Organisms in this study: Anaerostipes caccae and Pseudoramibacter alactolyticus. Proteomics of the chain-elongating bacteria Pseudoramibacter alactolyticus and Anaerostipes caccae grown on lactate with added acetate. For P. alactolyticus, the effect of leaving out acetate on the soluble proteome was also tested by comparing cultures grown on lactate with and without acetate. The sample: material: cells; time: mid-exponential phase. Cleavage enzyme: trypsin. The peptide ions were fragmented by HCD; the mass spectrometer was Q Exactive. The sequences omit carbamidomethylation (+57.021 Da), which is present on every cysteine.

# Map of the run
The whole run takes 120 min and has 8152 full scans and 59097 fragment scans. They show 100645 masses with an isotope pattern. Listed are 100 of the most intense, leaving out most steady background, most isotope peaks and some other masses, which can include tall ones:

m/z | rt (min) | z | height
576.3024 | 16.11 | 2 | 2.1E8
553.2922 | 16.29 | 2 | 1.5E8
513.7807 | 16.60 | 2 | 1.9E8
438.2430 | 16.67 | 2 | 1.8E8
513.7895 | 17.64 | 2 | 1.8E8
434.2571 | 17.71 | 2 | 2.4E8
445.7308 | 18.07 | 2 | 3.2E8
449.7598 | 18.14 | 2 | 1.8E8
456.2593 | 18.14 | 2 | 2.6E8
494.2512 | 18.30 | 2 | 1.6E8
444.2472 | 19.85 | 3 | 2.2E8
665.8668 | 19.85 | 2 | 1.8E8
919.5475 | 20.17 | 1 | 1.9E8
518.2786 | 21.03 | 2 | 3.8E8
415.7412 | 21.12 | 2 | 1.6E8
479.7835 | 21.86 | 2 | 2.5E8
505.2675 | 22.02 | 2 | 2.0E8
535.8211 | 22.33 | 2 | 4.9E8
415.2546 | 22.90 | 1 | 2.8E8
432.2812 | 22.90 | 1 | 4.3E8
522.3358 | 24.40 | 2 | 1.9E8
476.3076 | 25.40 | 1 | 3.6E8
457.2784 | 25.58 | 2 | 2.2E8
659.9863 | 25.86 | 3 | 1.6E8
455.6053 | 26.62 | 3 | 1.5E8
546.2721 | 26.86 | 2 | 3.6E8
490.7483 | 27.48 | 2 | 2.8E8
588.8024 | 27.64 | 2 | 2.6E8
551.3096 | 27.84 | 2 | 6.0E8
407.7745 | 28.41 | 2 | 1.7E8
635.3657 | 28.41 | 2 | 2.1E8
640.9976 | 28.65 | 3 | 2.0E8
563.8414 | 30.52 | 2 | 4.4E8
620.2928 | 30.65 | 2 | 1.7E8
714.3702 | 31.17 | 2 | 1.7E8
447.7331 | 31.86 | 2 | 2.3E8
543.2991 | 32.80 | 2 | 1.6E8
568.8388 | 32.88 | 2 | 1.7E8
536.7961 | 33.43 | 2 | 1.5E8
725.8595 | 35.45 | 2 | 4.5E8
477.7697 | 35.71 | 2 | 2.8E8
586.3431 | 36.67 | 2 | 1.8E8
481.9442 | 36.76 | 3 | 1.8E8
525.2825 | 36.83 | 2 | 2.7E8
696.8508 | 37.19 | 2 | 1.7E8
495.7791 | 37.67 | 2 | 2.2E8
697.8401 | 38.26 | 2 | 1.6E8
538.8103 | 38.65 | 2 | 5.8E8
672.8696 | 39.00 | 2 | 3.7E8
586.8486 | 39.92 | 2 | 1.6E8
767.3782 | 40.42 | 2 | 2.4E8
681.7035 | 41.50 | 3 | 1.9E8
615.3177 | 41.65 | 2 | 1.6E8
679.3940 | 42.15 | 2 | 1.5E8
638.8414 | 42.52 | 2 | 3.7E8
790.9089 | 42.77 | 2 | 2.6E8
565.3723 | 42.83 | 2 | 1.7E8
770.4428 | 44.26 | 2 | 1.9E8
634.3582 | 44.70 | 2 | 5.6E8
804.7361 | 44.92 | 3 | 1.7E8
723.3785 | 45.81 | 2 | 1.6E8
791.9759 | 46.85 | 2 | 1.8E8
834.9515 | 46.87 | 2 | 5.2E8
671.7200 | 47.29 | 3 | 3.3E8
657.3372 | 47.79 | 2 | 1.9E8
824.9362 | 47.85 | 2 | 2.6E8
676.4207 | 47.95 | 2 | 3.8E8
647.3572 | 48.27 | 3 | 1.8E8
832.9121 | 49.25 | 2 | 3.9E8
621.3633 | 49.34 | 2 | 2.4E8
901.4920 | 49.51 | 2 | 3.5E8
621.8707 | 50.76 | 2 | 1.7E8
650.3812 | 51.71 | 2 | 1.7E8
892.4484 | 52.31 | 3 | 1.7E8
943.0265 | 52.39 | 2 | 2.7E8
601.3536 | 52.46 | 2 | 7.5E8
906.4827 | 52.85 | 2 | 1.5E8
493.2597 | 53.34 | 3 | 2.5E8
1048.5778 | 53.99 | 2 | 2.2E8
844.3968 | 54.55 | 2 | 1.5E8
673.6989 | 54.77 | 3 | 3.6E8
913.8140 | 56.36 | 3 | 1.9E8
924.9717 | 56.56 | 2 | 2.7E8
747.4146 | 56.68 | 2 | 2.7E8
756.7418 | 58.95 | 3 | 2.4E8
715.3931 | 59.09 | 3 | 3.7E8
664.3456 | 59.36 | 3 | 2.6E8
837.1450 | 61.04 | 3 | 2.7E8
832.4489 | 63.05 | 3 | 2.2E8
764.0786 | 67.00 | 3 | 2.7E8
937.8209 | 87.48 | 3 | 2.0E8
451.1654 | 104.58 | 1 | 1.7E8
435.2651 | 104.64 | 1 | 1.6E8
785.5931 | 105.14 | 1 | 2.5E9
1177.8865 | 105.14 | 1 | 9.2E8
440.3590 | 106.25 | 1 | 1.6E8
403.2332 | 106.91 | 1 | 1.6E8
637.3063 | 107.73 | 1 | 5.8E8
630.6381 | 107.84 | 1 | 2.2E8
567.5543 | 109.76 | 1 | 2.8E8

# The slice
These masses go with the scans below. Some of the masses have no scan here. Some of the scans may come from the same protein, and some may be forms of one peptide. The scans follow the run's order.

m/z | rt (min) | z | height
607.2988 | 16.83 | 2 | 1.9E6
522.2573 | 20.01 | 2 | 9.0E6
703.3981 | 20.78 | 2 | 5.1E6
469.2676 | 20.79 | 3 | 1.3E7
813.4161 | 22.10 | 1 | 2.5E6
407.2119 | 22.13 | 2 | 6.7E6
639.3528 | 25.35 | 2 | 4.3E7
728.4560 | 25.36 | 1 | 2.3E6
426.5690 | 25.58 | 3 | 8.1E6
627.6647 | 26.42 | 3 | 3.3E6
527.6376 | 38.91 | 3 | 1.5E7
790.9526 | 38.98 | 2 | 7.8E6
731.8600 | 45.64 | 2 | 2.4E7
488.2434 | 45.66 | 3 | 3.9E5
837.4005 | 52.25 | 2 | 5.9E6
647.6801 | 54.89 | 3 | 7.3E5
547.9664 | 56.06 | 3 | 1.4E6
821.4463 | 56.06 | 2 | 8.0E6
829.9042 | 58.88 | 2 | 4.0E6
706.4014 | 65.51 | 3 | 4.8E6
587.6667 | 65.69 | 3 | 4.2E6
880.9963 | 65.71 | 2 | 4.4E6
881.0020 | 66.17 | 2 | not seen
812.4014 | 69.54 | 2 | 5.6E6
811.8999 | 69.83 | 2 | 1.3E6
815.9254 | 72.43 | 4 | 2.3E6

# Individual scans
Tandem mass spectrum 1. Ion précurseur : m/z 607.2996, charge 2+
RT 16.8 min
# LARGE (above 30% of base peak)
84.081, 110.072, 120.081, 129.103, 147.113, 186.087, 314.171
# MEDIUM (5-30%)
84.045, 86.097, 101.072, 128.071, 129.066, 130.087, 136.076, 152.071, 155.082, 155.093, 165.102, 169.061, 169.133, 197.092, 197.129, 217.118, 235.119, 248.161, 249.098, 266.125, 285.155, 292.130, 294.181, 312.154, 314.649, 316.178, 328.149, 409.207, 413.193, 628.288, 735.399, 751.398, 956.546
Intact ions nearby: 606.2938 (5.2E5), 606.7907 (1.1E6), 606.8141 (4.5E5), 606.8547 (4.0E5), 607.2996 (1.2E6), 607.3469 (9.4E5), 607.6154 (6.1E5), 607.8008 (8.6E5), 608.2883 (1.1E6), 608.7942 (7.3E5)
Fragment annotation: no assignments
Top candidate: unknown

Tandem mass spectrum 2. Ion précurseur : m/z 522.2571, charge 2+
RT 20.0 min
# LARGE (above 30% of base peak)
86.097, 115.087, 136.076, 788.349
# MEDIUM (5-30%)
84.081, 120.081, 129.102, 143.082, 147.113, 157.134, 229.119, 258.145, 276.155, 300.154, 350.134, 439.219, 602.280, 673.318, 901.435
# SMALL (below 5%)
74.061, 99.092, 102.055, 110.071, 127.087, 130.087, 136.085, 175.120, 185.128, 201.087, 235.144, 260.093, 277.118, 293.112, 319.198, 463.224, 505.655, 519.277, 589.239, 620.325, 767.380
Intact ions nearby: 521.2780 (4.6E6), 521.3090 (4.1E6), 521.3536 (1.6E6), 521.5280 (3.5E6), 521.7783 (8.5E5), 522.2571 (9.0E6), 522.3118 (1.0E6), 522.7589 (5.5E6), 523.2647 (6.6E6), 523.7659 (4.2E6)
Fragment annotation: immonium K-17 84.081 | immonium L/I 86.097 | immonium E 102.055 | a2 115.087 | y1-18 129.102 | y1-17 130.087 | immonium Y 136.076 | b2 143.082 | y1 147.113 | int AI-28 157.134 | int AI 185.128 | int ID 229.119 | y2-18 258.145 | y2 276.155 | int YE 293.112 | int AID 300.154 | int DAY 350.134 | y3 439.219 | y4 602.280 | y5 673.318 | y6 788.349 | y7 901.435
Top candidate: AAIDAYYEK
Certainty: confident
Not ruled out: none
Source protein: Orotate phosphoribosyltransferase (pyrE, B0MGQ7, Anaerostipes caccae)

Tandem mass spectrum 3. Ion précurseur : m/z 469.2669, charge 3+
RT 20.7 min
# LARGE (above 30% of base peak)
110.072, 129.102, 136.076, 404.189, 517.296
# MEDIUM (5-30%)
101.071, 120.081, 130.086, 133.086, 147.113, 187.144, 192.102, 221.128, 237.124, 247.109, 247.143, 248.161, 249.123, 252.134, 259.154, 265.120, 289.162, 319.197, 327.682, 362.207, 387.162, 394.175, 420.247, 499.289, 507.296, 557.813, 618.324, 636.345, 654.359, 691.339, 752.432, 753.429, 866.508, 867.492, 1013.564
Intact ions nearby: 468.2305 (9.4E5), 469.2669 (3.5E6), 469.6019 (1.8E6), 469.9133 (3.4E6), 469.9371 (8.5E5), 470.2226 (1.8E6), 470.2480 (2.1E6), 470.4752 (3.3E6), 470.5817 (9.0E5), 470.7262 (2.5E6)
Fragment annotation: immonium H 110.072 | immonium F 120.081 | y1-18 129.102 | y1-17 130.086 | immonium Y 136.076 | y1 147.113 | int TF-28 221.128 | int YT-28 237.124 | int YT-18 247.109 | y2 248.161 | int TF 249.123 | y5^2 259.154 | int YT 265.120 | y3 319.197 | y6^2 327.682 | int TFL 362.207 | y4 420.247 | y5-18 499.289 | y9^2 507.296 | y5 517.296 | y10^2 557.813 | b5-17 636.345 | y6 654.359 | b6 752.432 | y7 753.429 | y8 866.508 | y9 1013.564
Top candidate: KYTFLVHPTATK
Certainty: confident
Not ruled out: none
Source protein: Large ribosomal subunit protein uL23 (rplW, B0MGT9, Anaerostipes caccae)

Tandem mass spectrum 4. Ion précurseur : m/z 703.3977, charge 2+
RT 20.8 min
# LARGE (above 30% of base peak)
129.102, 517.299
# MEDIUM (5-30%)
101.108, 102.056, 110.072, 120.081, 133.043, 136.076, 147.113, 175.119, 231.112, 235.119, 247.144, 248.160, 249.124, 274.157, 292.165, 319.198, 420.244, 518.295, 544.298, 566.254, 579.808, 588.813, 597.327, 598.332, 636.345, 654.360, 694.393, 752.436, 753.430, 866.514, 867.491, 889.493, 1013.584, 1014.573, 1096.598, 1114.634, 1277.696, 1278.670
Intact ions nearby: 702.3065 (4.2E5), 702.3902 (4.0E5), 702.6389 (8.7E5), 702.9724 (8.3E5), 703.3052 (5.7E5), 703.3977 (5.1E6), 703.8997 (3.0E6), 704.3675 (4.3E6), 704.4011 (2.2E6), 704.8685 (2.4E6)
Same neutral mass as scan 3, in a different charge state and at about the same time. Recurring here: that scan's y2, y3, y4, y5, y6, y7, y8 and y9.
Fragment annotation: a1 101.108 | immonium H 110.072 | immonium F 120.081 | y1-18 129.102 | immonium Y 136.076 | y1 147.113 | int TF-18 231.112 | int HP 235.119 | y2 248.160 | int TF 249.124 | b2-18 274.157 | b2 292.165 | y3 319.198 | y4 420.244 | y5 517.299 | b9^2 544.298 | b5-17 636.345 | y6 654.360 | precursor-18^2 694.393 | b6 752.436 | y7 753.430 | y8 866.514 | b7 889.493 | y9 1013.584 | y10-18 1096.598 | y10 1114.634 | y11 1277.696
Top candidate: KYTFLVHPTATK
Certainty: confident
Not ruled out: none
Source protein: Large ribosomal subunit protein uL23 (rplW, B0MGT9, Anaerostipes caccae)

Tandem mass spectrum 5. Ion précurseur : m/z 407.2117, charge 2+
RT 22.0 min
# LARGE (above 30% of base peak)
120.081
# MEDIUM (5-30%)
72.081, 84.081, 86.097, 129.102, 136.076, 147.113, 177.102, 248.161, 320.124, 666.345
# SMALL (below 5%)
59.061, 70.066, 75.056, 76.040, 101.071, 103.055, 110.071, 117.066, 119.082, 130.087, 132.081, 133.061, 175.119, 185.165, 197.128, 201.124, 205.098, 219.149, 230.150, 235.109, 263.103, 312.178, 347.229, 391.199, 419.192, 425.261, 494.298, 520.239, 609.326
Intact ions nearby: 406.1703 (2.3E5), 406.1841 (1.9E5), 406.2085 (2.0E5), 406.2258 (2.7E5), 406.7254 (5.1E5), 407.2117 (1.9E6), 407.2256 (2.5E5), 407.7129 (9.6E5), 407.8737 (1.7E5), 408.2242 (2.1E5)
Fragment annotation: immonium V 72.081 | immonium K-17 84.081 | immonium F 120.081 | y1-18 129.102 | y1-17 130.087 | y1 147.113 | a2 177.102 | int VT 201.124 | b2 205.098 | y2-18 230.150 | int DF-28 235.109 | y2 248.161 | int DF 263.103 | b3 320.124 | y3 347.229 | int GDFV 419.192 | y4 494.298 | y5 609.326 | y6 666.345
Top candidate: FGDFVTK
Certainty: confident
Not ruled out: none
Source protein: Orotate phosphoribosyltransferase (pyrE, B0MGQ7, Anaerostipes caccae)

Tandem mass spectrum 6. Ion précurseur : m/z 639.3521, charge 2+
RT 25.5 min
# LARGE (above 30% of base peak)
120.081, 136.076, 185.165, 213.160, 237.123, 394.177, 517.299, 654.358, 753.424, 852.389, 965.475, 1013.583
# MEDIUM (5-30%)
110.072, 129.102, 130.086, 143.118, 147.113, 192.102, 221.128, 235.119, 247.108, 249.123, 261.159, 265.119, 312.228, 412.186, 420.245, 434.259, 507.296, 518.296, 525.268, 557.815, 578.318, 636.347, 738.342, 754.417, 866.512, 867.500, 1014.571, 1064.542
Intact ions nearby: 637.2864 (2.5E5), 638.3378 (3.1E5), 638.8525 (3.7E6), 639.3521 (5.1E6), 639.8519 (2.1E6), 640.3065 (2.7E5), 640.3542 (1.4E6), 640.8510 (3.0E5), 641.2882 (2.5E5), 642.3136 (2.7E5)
Compared with scan 3, this peptide measures about 128.09 Da lighter. Recurring here: that scan's y4, y5, y6, y7, y8, y9, y9^2 and y10^2.
Fragment annotation: immonium H 110.072 | immonium F 120.081 | y1-18 129.102 | y1-17 130.086 | immonium Y 136.076 | y1 147.113 | int TF-28 221.128 | int HP 235.119 | a2 237.123 | b2-18 247.108 | int TF 249.123 | int FL 261.159 | b2 265.119 | b3-18 394.177 | b3 412.186 | y4 420.245 | y9^2 507.296 | y5 517.299 | b4 525.268 | y10^2 557.815 | y6-18 636.347 | y6 654.358 | y7 753.424 | y8 866.512 | y9 1013.583
Top candidate: YTFLVHPTATK
Certainty: confident
Not ruled out: none
Source protein: Large ribosomal subunit protein uL23 (rplW, B0MGT9, Anaerostipes caccae)
Probably co-isolated: VLVINCGSSSLK, charge 2, m/z 638.85; its peaks: b2 213.160 | b3 312.228 | y4 434.259 | y6 578.318 | y7 738.342 | y8 852.389 | y9 965.475 | y10 1064.542

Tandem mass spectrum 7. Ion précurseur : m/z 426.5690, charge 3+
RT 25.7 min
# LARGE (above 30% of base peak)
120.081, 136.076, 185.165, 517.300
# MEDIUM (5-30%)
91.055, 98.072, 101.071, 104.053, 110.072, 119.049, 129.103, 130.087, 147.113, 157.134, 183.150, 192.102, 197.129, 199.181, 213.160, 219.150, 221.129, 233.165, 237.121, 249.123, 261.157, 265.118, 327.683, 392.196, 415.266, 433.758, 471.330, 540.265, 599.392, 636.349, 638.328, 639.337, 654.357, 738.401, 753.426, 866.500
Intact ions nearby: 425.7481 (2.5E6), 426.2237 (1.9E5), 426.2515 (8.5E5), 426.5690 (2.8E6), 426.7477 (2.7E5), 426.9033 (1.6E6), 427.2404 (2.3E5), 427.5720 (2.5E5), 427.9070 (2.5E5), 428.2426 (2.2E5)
The same neutral mass as scan 6, at another charge and at about the same time. The peaks in common include that scan's b2, y1, y5, y6 and y7.
Fragment annotation: immonium H 110.072 | immonium F 120.081 | y1-18 129.103 | y1-17 130.087 | immonium Y 136.076 | y1 147.113 | int LV-28 185.165 | int LV 213.160 | int TF-28 221.129 | int FL-28 233.165 | a2 237.121 | int TF 249.123 | int FL 261.157 | b2 265.118 | y6^2 327.683 | y8^2 433.758 | y5 517.300 | y6-18 636.349 | y6 654.357 | y7 753.426
Top candidate: YTFLVHPTATK
Certainty: confident
Not ruled out: none
Source protein: Large ribosomal subunit protein uL23 (rplW, B0MGT9, Anaerostipes caccae)

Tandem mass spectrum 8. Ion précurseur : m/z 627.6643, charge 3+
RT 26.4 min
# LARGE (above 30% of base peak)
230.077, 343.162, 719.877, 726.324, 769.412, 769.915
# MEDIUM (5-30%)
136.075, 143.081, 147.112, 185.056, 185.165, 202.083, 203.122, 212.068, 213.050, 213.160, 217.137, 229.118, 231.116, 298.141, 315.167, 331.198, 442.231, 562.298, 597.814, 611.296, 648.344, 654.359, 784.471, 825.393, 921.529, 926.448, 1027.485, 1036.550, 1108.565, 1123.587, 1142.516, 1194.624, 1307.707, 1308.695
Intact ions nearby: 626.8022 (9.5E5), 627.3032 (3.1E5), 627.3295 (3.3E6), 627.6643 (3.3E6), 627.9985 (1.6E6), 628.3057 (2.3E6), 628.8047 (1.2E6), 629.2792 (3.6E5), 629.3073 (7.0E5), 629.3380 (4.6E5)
Fragment annotation: no assignments
Top candidate: not identified
Some peaks fit a peptide that may have been co-isolated: LDTTVDYCIR, charge 2, m/z 628.31; its peaks: b2 229.118 | y4 611.296 | y5 726.324 | y6 825.393 | y8 1027.485 | y9 1142.516

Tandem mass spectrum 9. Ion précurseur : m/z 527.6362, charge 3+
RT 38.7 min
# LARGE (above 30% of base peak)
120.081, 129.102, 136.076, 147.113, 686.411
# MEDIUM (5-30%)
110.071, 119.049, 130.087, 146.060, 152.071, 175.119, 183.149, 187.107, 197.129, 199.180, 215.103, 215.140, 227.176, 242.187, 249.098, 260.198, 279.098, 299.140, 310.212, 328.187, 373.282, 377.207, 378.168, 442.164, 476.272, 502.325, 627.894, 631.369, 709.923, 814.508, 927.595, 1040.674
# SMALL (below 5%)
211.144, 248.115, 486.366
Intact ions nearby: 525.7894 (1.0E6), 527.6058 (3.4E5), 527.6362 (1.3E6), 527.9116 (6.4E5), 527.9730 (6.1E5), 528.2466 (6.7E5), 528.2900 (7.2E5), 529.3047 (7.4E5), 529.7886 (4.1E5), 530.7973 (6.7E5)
Fragment annotation: y1-18 129.102 | y1-17 130.087 | immonium Y 136.076 | y1 147.113 | int PI-28 183.149 | int DV-28 187.107 | int IL-28 199.180 | int PI 211.144 | int DV 215.103 | int IL 227.176 | int LK 242.187 | int YD 279.098 | a2 299.140 | int PIV 310.212 | int DVI 328.187 | y3 377.207 | int YDV 378.168 | b3 442.164 | y4 476.272 | y11^2 627.894 | y6 686.411 | y7 814.508 | y8 927.595 | y9 1040.674
Top candidate: YYDVILKPIVTEK
Certainty: confident
Not ruled out: none
Source protein: Large ribosomal subunit protein uL23 (rplW, B0MGT9, Anaerostipes caccae)

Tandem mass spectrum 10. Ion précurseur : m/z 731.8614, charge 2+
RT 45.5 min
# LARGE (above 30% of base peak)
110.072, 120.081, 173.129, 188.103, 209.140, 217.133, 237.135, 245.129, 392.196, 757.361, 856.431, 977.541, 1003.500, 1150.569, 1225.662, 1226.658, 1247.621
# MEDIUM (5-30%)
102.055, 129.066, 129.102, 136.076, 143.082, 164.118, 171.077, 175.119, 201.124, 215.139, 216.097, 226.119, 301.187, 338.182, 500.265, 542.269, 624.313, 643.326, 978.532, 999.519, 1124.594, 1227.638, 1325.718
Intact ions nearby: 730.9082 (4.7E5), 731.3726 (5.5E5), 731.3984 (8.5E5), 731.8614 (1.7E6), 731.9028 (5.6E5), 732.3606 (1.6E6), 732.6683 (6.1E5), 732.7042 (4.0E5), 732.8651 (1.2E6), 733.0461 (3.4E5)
Fragment annotation: immonium F 120.081 | immonium Y 136.076 | y1 175.119 | a2 188.103 | b2 216.097 | int PF-28 217.133 | int PF 245.129 | y2 338.182 | int PFF 392.196 | y4 542.269 | y10^2 624.313 | y5 643.326 | y6 757.361 | y7 856.431 | y8 1003.500 | y9 1150.569 | y10 1247.621
Top candidate: NTPFFVNTGFYR
Certainty: confident
Not ruled out: none
Source protein: Orotate phosphoribosyltransferase (pyrE, B0MGQ7, Anaerostipes caccae)

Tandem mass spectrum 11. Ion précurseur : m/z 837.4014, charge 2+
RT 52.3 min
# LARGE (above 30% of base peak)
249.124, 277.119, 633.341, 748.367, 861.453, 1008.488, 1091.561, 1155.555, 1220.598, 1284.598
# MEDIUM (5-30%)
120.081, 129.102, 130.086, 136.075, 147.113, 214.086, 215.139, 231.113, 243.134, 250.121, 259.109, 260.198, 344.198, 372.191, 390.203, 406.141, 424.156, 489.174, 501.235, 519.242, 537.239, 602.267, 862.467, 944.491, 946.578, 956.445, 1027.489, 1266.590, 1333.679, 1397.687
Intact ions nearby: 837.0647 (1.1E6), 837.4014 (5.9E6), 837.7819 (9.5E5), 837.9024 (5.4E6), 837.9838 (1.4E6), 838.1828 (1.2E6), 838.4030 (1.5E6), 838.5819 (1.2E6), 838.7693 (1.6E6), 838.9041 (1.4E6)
Fragment annotation: immonium F 120.081 | y1-18 129.102 | y1-17 130.086 | y1 147.113 | int IE-28 215.139 | int IE 243.134 | a2 249.124 | b2-18 259.109 | y2 260.198 | b2 277.119 | b3-18 372.191 | b3 390.203 | int EFM(+15.99)-18 406.141 | int EFM(+15.99) 424.156 | int DCNV 489.174 | b4-18 501.235 | b4 519.242 | int IEFM(+15.99) 537.239 | y5 633.341 | y6 748.367 | y7 861.453 | y8-64 944.491 | y8 1008.488 | y9-64 1091.561 | y9 1155.555 | y10-64 1220.598 | y10-18 1266.590 | y10 1284.598 | y11-64 1333.679 | y11 1397.687
Top candidate: EFIEFM(+15.99)IDCNVLK
Certainty: confident
Not ruled out: none
Source protein: Orotate phosphoribosyltransferase (pyrE, B0MGQ7, Anaerostipes caccae)

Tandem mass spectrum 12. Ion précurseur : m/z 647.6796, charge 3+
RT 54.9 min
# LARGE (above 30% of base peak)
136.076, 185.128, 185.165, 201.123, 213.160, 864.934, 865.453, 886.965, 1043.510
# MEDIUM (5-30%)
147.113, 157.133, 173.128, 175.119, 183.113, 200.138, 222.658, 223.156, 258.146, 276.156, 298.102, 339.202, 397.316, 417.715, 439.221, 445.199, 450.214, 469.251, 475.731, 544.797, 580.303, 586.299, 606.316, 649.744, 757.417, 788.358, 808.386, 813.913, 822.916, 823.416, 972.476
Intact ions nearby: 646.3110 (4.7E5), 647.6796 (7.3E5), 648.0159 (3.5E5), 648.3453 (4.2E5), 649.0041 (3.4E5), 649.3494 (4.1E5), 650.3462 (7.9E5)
Compared with scan 2, this peptide measures about 897.52 Da heavier. Shared peaks include that scan's y1, y2, y3 and y6.
Fragment annotation: immonium Y 136.076 | y1 147.113 | int AI-28 157.133 | int AI 185.128 | a2 185.165 | int KA 200.138 | b2 213.160 | y2-18 258.146 | y2 276.156 | y3 439.221 | y10^2 586.299 | y6 788.358 | y14^2 808.386 | y15^2 864.934 | y8 972.476 | y9 1043.510
Top candidate: VIIDDTLKAAIDAYYEK
Certainty: confident
Not ruled out: none
Source protein: Orotate phosphoribosyltransferase (pyrE, B0MGQ7, Anaerostipes caccae)

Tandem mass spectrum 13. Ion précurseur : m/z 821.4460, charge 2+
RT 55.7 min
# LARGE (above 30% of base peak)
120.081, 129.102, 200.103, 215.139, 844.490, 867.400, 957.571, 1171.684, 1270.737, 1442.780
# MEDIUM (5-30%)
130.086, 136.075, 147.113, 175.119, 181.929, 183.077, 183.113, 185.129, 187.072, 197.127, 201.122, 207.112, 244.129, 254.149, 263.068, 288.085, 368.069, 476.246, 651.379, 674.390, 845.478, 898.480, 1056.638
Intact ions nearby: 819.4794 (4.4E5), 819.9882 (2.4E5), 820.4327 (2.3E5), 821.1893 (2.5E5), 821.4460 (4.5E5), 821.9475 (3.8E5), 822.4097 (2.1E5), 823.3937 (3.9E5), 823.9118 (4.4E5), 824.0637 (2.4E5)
Fragment annotation: y1 175.119 | b2-17 183.077 | b2 200.103 | y4 476.246 | y6 674.390 | y8 844.490 | y9 957.571 | y10 1056.638 | y11 1171.684 | y12 1270.737 | y14 1442.780
Top candidate: AQGDVDVLGLVVSVDR
Certainty: confident
Not ruled out: none
Source protein: Orotate phosphoribosyltransferase (pyrE, B0MGQ7, Anaerostipes caccae)

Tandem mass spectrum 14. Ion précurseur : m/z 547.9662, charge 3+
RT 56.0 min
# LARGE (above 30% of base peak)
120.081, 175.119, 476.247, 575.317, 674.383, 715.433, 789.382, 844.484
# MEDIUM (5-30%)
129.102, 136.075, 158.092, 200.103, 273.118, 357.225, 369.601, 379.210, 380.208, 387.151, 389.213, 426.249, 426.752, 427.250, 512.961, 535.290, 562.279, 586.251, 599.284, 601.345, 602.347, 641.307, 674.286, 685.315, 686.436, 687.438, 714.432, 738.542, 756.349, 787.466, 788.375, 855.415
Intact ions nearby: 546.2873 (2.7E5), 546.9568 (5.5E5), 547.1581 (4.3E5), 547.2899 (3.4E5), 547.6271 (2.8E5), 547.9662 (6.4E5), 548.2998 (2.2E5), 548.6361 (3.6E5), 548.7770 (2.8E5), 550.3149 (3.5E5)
The same neutral mass as scan 13, at another charge and at about the same time. Shared peaks include that scan's b2, y1, y4, y6 and y8.
Fragment annotation: y1-17 158.092 | y1 175.119 | b2 200.103 | y2-17 273.118 | int GDVD 387.151 | y3 389.213 | y4 476.247 | y5 575.317 | b6 586.251 | y6 674.383 | b7 685.315 | y7 787.466 | y8 844.484 | b9 855.415
Top candidate: AQGDVDVLGLVVSVDR
Certainty: confident
Not ruled out: none
Source protein: Orotate phosphoribosyltransferase (pyrE, B0MGQ7, Anaerostipes caccae)

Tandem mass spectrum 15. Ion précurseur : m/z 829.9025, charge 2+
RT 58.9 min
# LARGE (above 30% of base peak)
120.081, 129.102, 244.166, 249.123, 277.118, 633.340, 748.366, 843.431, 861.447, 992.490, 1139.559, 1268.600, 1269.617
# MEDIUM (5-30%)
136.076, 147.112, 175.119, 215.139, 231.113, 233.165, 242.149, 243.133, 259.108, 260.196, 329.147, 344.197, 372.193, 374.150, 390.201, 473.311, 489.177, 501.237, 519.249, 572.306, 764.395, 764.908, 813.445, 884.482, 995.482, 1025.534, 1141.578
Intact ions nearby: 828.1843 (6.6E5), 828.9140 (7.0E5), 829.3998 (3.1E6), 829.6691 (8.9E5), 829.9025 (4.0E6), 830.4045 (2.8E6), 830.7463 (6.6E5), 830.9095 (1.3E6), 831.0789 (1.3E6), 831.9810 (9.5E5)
Fragment annotation: immonium F 120.081 | y1-18 129.102 | y1 147.112 | int IE-28 215.139 | int IE 243.133 | a2 249.123 | b2-18 259.108 | y2 260.196 | b2 277.118 | b3-18 372.193 | int CNV 374.150 | b3 390.201 | y4 473.311 | int DCNV 489.177 | b4-18 501.237 | b4 519.249 | y5 633.340 | y6 748.366 | y7-18 843.431 | y7 861.447 | y8 992.490 | y9 1139.559 | y10 1268.600
Top candidate: EFIEFMIDCNVLK at M+1
Certainty: confident
Not ruled out: none
Source protein: Orotate phosphoribosyltransferase (pyrE, B0MGQ7, Anaerostipes caccae)

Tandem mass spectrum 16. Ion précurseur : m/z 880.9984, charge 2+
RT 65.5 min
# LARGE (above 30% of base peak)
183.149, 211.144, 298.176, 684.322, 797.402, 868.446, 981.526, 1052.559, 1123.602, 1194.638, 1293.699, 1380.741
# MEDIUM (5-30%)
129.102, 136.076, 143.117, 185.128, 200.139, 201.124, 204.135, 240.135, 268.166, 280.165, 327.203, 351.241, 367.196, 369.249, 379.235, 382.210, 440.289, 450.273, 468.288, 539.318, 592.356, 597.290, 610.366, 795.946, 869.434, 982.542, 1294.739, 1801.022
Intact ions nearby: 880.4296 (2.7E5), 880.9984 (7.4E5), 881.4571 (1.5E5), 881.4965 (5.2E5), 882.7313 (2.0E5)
Fragment annotation: y1-18 129.102 | immonium Y 136.076 | a2 143.117 | int IP-28 183.149 | int AI 185.128 | int LS 201.124 | y2 204.135 | int IP 211.144 | b3 268.166 | int PLS-18 280.165 | int PLS 298.176 | int AAAI 327.203 | y3 367.196 | int AIAI 369.249 | a5 440.289 | b5-18 450.273 | b5 468.288 | int PLSVAA 539.318 | y5 597.290 | y6 684.322 | y16^2 795.946 | y7 797.402 | y8 868.446 | y9 981.526 | y10 1052.559 | y11 1123.602 | y12 1194.638 | y13 1293.699 | y14 1380.741
Top candidate: GIPLSVAAAIAISETYGK
Certainty: confident
Not ruled out: none
Source protein: Orotate phosphoribosyltransferase (pyrE, B0MGQ7, Anaerostipes caccae)

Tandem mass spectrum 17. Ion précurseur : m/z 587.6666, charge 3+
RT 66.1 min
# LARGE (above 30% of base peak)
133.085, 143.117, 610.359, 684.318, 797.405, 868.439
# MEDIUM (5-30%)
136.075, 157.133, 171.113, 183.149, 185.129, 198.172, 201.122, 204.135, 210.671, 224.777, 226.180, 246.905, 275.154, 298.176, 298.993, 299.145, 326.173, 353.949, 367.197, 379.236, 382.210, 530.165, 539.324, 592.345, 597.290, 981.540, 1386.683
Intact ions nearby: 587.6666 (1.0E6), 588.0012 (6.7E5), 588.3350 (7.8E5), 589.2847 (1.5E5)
Same neutral mass as scan 16, in a different charge state. Shared peaks include scan 16's y2, y3, y5, y6, y7, y8 and y9.
Fragment annotation: immonium Y 136.075 | a2 143.117 | int AI-28 157.133 | b2 171.113 | int AI 185.129 | int LS 201.122 | y2 204.135 | int PLS 298.176 | y5^2 299.145 | y3 367.197 | y5 597.290 | y6 684.318 | y7 797.405 | y8 868.439 | y9 981.540
Top candidate: GIPLSVAAAIAISETYGK
Certainty: fairly confident
Not ruled out: none
Source protein: Orotate phosphoribosyltransferase (pyrE, B0MGQ7, Anaerostipes caccae)

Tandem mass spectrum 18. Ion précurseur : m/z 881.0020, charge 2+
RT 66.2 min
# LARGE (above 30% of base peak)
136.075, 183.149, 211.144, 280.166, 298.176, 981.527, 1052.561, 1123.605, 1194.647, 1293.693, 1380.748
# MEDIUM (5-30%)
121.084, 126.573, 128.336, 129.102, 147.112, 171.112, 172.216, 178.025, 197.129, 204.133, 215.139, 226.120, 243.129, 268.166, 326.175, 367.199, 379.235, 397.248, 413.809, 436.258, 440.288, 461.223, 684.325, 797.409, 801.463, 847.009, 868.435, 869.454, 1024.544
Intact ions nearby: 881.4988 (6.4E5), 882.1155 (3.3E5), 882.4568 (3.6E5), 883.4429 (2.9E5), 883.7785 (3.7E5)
The same precursor as scan 16. Recurring here: scan 16's y7, y8, y9, y10, y11, y12, y13 and y14.
Fragment annotation: y1-18 129.102 | immonium Y 136.075 | y1 147.112 | b2 171.112 | int IP-28 183.149 | y2 204.133 | int IP 211.144 | b3 268.166 | int PLS-18 280.166 | int PLS 298.176 | y3 367.199 | int PLSV 397.248 | y6 684.325 | y7 797.409 | y8 868.435 | y9 981.527 | y10 1052.561 | y11 1123.605 | y12 1194.647 | y13 1293.693 | y14 1380.748
Top candidate: GIPLSVAAAIAISETYGK
Certainty: fairly confident
Not ruled out: none
Source protein: Orotate phosphoribosyltransferase (pyrE, B0MGQ7, Anaerostipes caccae)

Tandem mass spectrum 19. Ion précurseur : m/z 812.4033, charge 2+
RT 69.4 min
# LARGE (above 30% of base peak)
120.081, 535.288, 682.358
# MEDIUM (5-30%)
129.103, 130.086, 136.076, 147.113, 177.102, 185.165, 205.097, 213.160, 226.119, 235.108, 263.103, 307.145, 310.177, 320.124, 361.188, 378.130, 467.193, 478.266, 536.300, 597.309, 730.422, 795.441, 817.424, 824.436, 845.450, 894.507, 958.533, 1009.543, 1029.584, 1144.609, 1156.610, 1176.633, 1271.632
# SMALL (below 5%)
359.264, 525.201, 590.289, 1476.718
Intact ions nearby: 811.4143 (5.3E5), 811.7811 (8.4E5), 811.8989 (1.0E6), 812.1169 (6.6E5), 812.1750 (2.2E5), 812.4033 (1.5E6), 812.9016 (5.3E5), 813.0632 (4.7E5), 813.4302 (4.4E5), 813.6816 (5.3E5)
Fragment annotation: immonium F 120.081 | y1-18 129.103 | y1-17 130.086 | immonium Y 136.076 | y1 147.113 | a2 177.102 | int VL-28 185.165 | b2 205.097 | int VL 213.160 | int GPA 226.119 | int AY 235.108 | int FD 263.103 | y2 310.177 | int GFD 320.124 | int DFD 378.130 | b4 467.193 | y4 478.266 | int FDFD 525.201 | y5 535.288 | y6 682.358 | y7 795.441 | y8 894.507 | y9 1009.543 | y10 1156.610 | y11 1271.632
Top candidate: FGFDFDVLFGPAYK at M+1
Certainty: confident
Not ruled out: none
Source protein: Orotate phosphoribosyltransferase (pyrE, B0MGQ7, Anaerostipes caccae)

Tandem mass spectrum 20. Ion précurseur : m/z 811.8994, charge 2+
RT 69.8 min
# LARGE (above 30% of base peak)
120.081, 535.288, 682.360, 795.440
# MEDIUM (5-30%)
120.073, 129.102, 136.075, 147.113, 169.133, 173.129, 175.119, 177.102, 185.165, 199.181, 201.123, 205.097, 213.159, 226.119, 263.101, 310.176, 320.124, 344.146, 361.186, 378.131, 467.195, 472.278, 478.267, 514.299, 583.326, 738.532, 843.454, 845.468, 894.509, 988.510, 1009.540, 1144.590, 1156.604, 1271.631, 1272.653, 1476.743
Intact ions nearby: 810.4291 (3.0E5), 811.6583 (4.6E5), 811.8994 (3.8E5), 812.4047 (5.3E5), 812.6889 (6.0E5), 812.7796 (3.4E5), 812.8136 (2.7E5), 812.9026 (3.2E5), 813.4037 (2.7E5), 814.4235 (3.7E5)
Fragment annotation: immonium F 120.081 | y1-18 129.102 | immonium Y 136.075 | y1 147.113 | a2 177.102 | int VL-28 185.165 | b2 205.097 | int VL 213.159 | int GPA 226.119 | int FD 263.101 | y2 310.176 | int GFD 320.124 | int DFD 378.131 | b4 467.195 | y4 478.267 | y5 535.288 | y6 682.360 | y7 795.440 | y8 894.509 | y9 1009.540 | y10 1156.604 | y11 1271.631
Top candidate: FGFDFDVLFGPAYK
Certainty: confident
Not ruled out: none
Source protein: Orotate phosphoribosyltransferase (pyrE, B0MGQ7, Anaerostipes caccae)

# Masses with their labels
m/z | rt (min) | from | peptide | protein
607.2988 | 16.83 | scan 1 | not assigned | -
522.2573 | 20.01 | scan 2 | AAIDAYYEK | pyrE
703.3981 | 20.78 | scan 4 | KYTFLVHPTATK | rplW
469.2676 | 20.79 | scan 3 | KYTFLVHPTATK | rplW
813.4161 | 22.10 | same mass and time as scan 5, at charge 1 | FGDFVTK | pyrE
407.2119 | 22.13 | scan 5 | FGDFVTK | pyrE
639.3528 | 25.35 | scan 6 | YTFLVHPTATK | rplW
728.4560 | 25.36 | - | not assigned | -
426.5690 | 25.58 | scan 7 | YTFLVHPTATK | rplW
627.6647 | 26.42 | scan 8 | not assigned | -
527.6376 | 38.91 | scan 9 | YYDVILKPIVTEK | rplW
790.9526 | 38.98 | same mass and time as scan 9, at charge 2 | YYDVILKPIVTEK | rplW
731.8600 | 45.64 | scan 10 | NTPFFVNTGFYR | pyrE
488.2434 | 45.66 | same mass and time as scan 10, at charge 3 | NTPFFVNTGFYR | pyrE
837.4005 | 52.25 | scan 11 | EFIEFM(+15.99)IDCNVLK | pyrE
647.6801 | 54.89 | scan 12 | VIIDDTLKAAIDAYYEK | pyrE
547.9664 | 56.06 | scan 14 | AQGDVDVLGLVVSVDR | pyrE
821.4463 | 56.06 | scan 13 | AQGDVDVLGLVVSVDR | pyrE
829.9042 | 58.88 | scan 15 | EFIEFMIDCNVLK at M+1 | pyrE
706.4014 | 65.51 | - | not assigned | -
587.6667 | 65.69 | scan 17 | GIPLSVAAAIAISETYGK | pyrE
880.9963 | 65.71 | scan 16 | GIPLSVAAAIAISETYGK | pyrE
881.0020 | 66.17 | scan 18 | GIPLSVAAAIAISETYGK | pyrE
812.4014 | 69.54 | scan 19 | FGFDFDVLFGPAYK at M+1 | pyrE
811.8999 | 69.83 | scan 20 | FGFDFDVLFGPAYK | pyrE
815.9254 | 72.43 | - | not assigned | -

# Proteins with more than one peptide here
- Scans 2, 5, 10, 11, 12, 13, 14, 15, 16, 17, 18, 19 and 20: 8 peptides of Orotate phosphoribosyltransferase (pyrE, B0MGQ7, Anaerostipes caccae). These scans cover residues 8-27, 31-42, 62-93, 146-161 and 205-221 of its 225 residues.
- Scans 3, 4, 6, 7 and 9: 3 peptides of Large ribosomal subunit protein uL23 (rplW, B0MGT9, Anaerostipes caccae). These scans cover residues 6-18 and 27-38 of its 99 residues.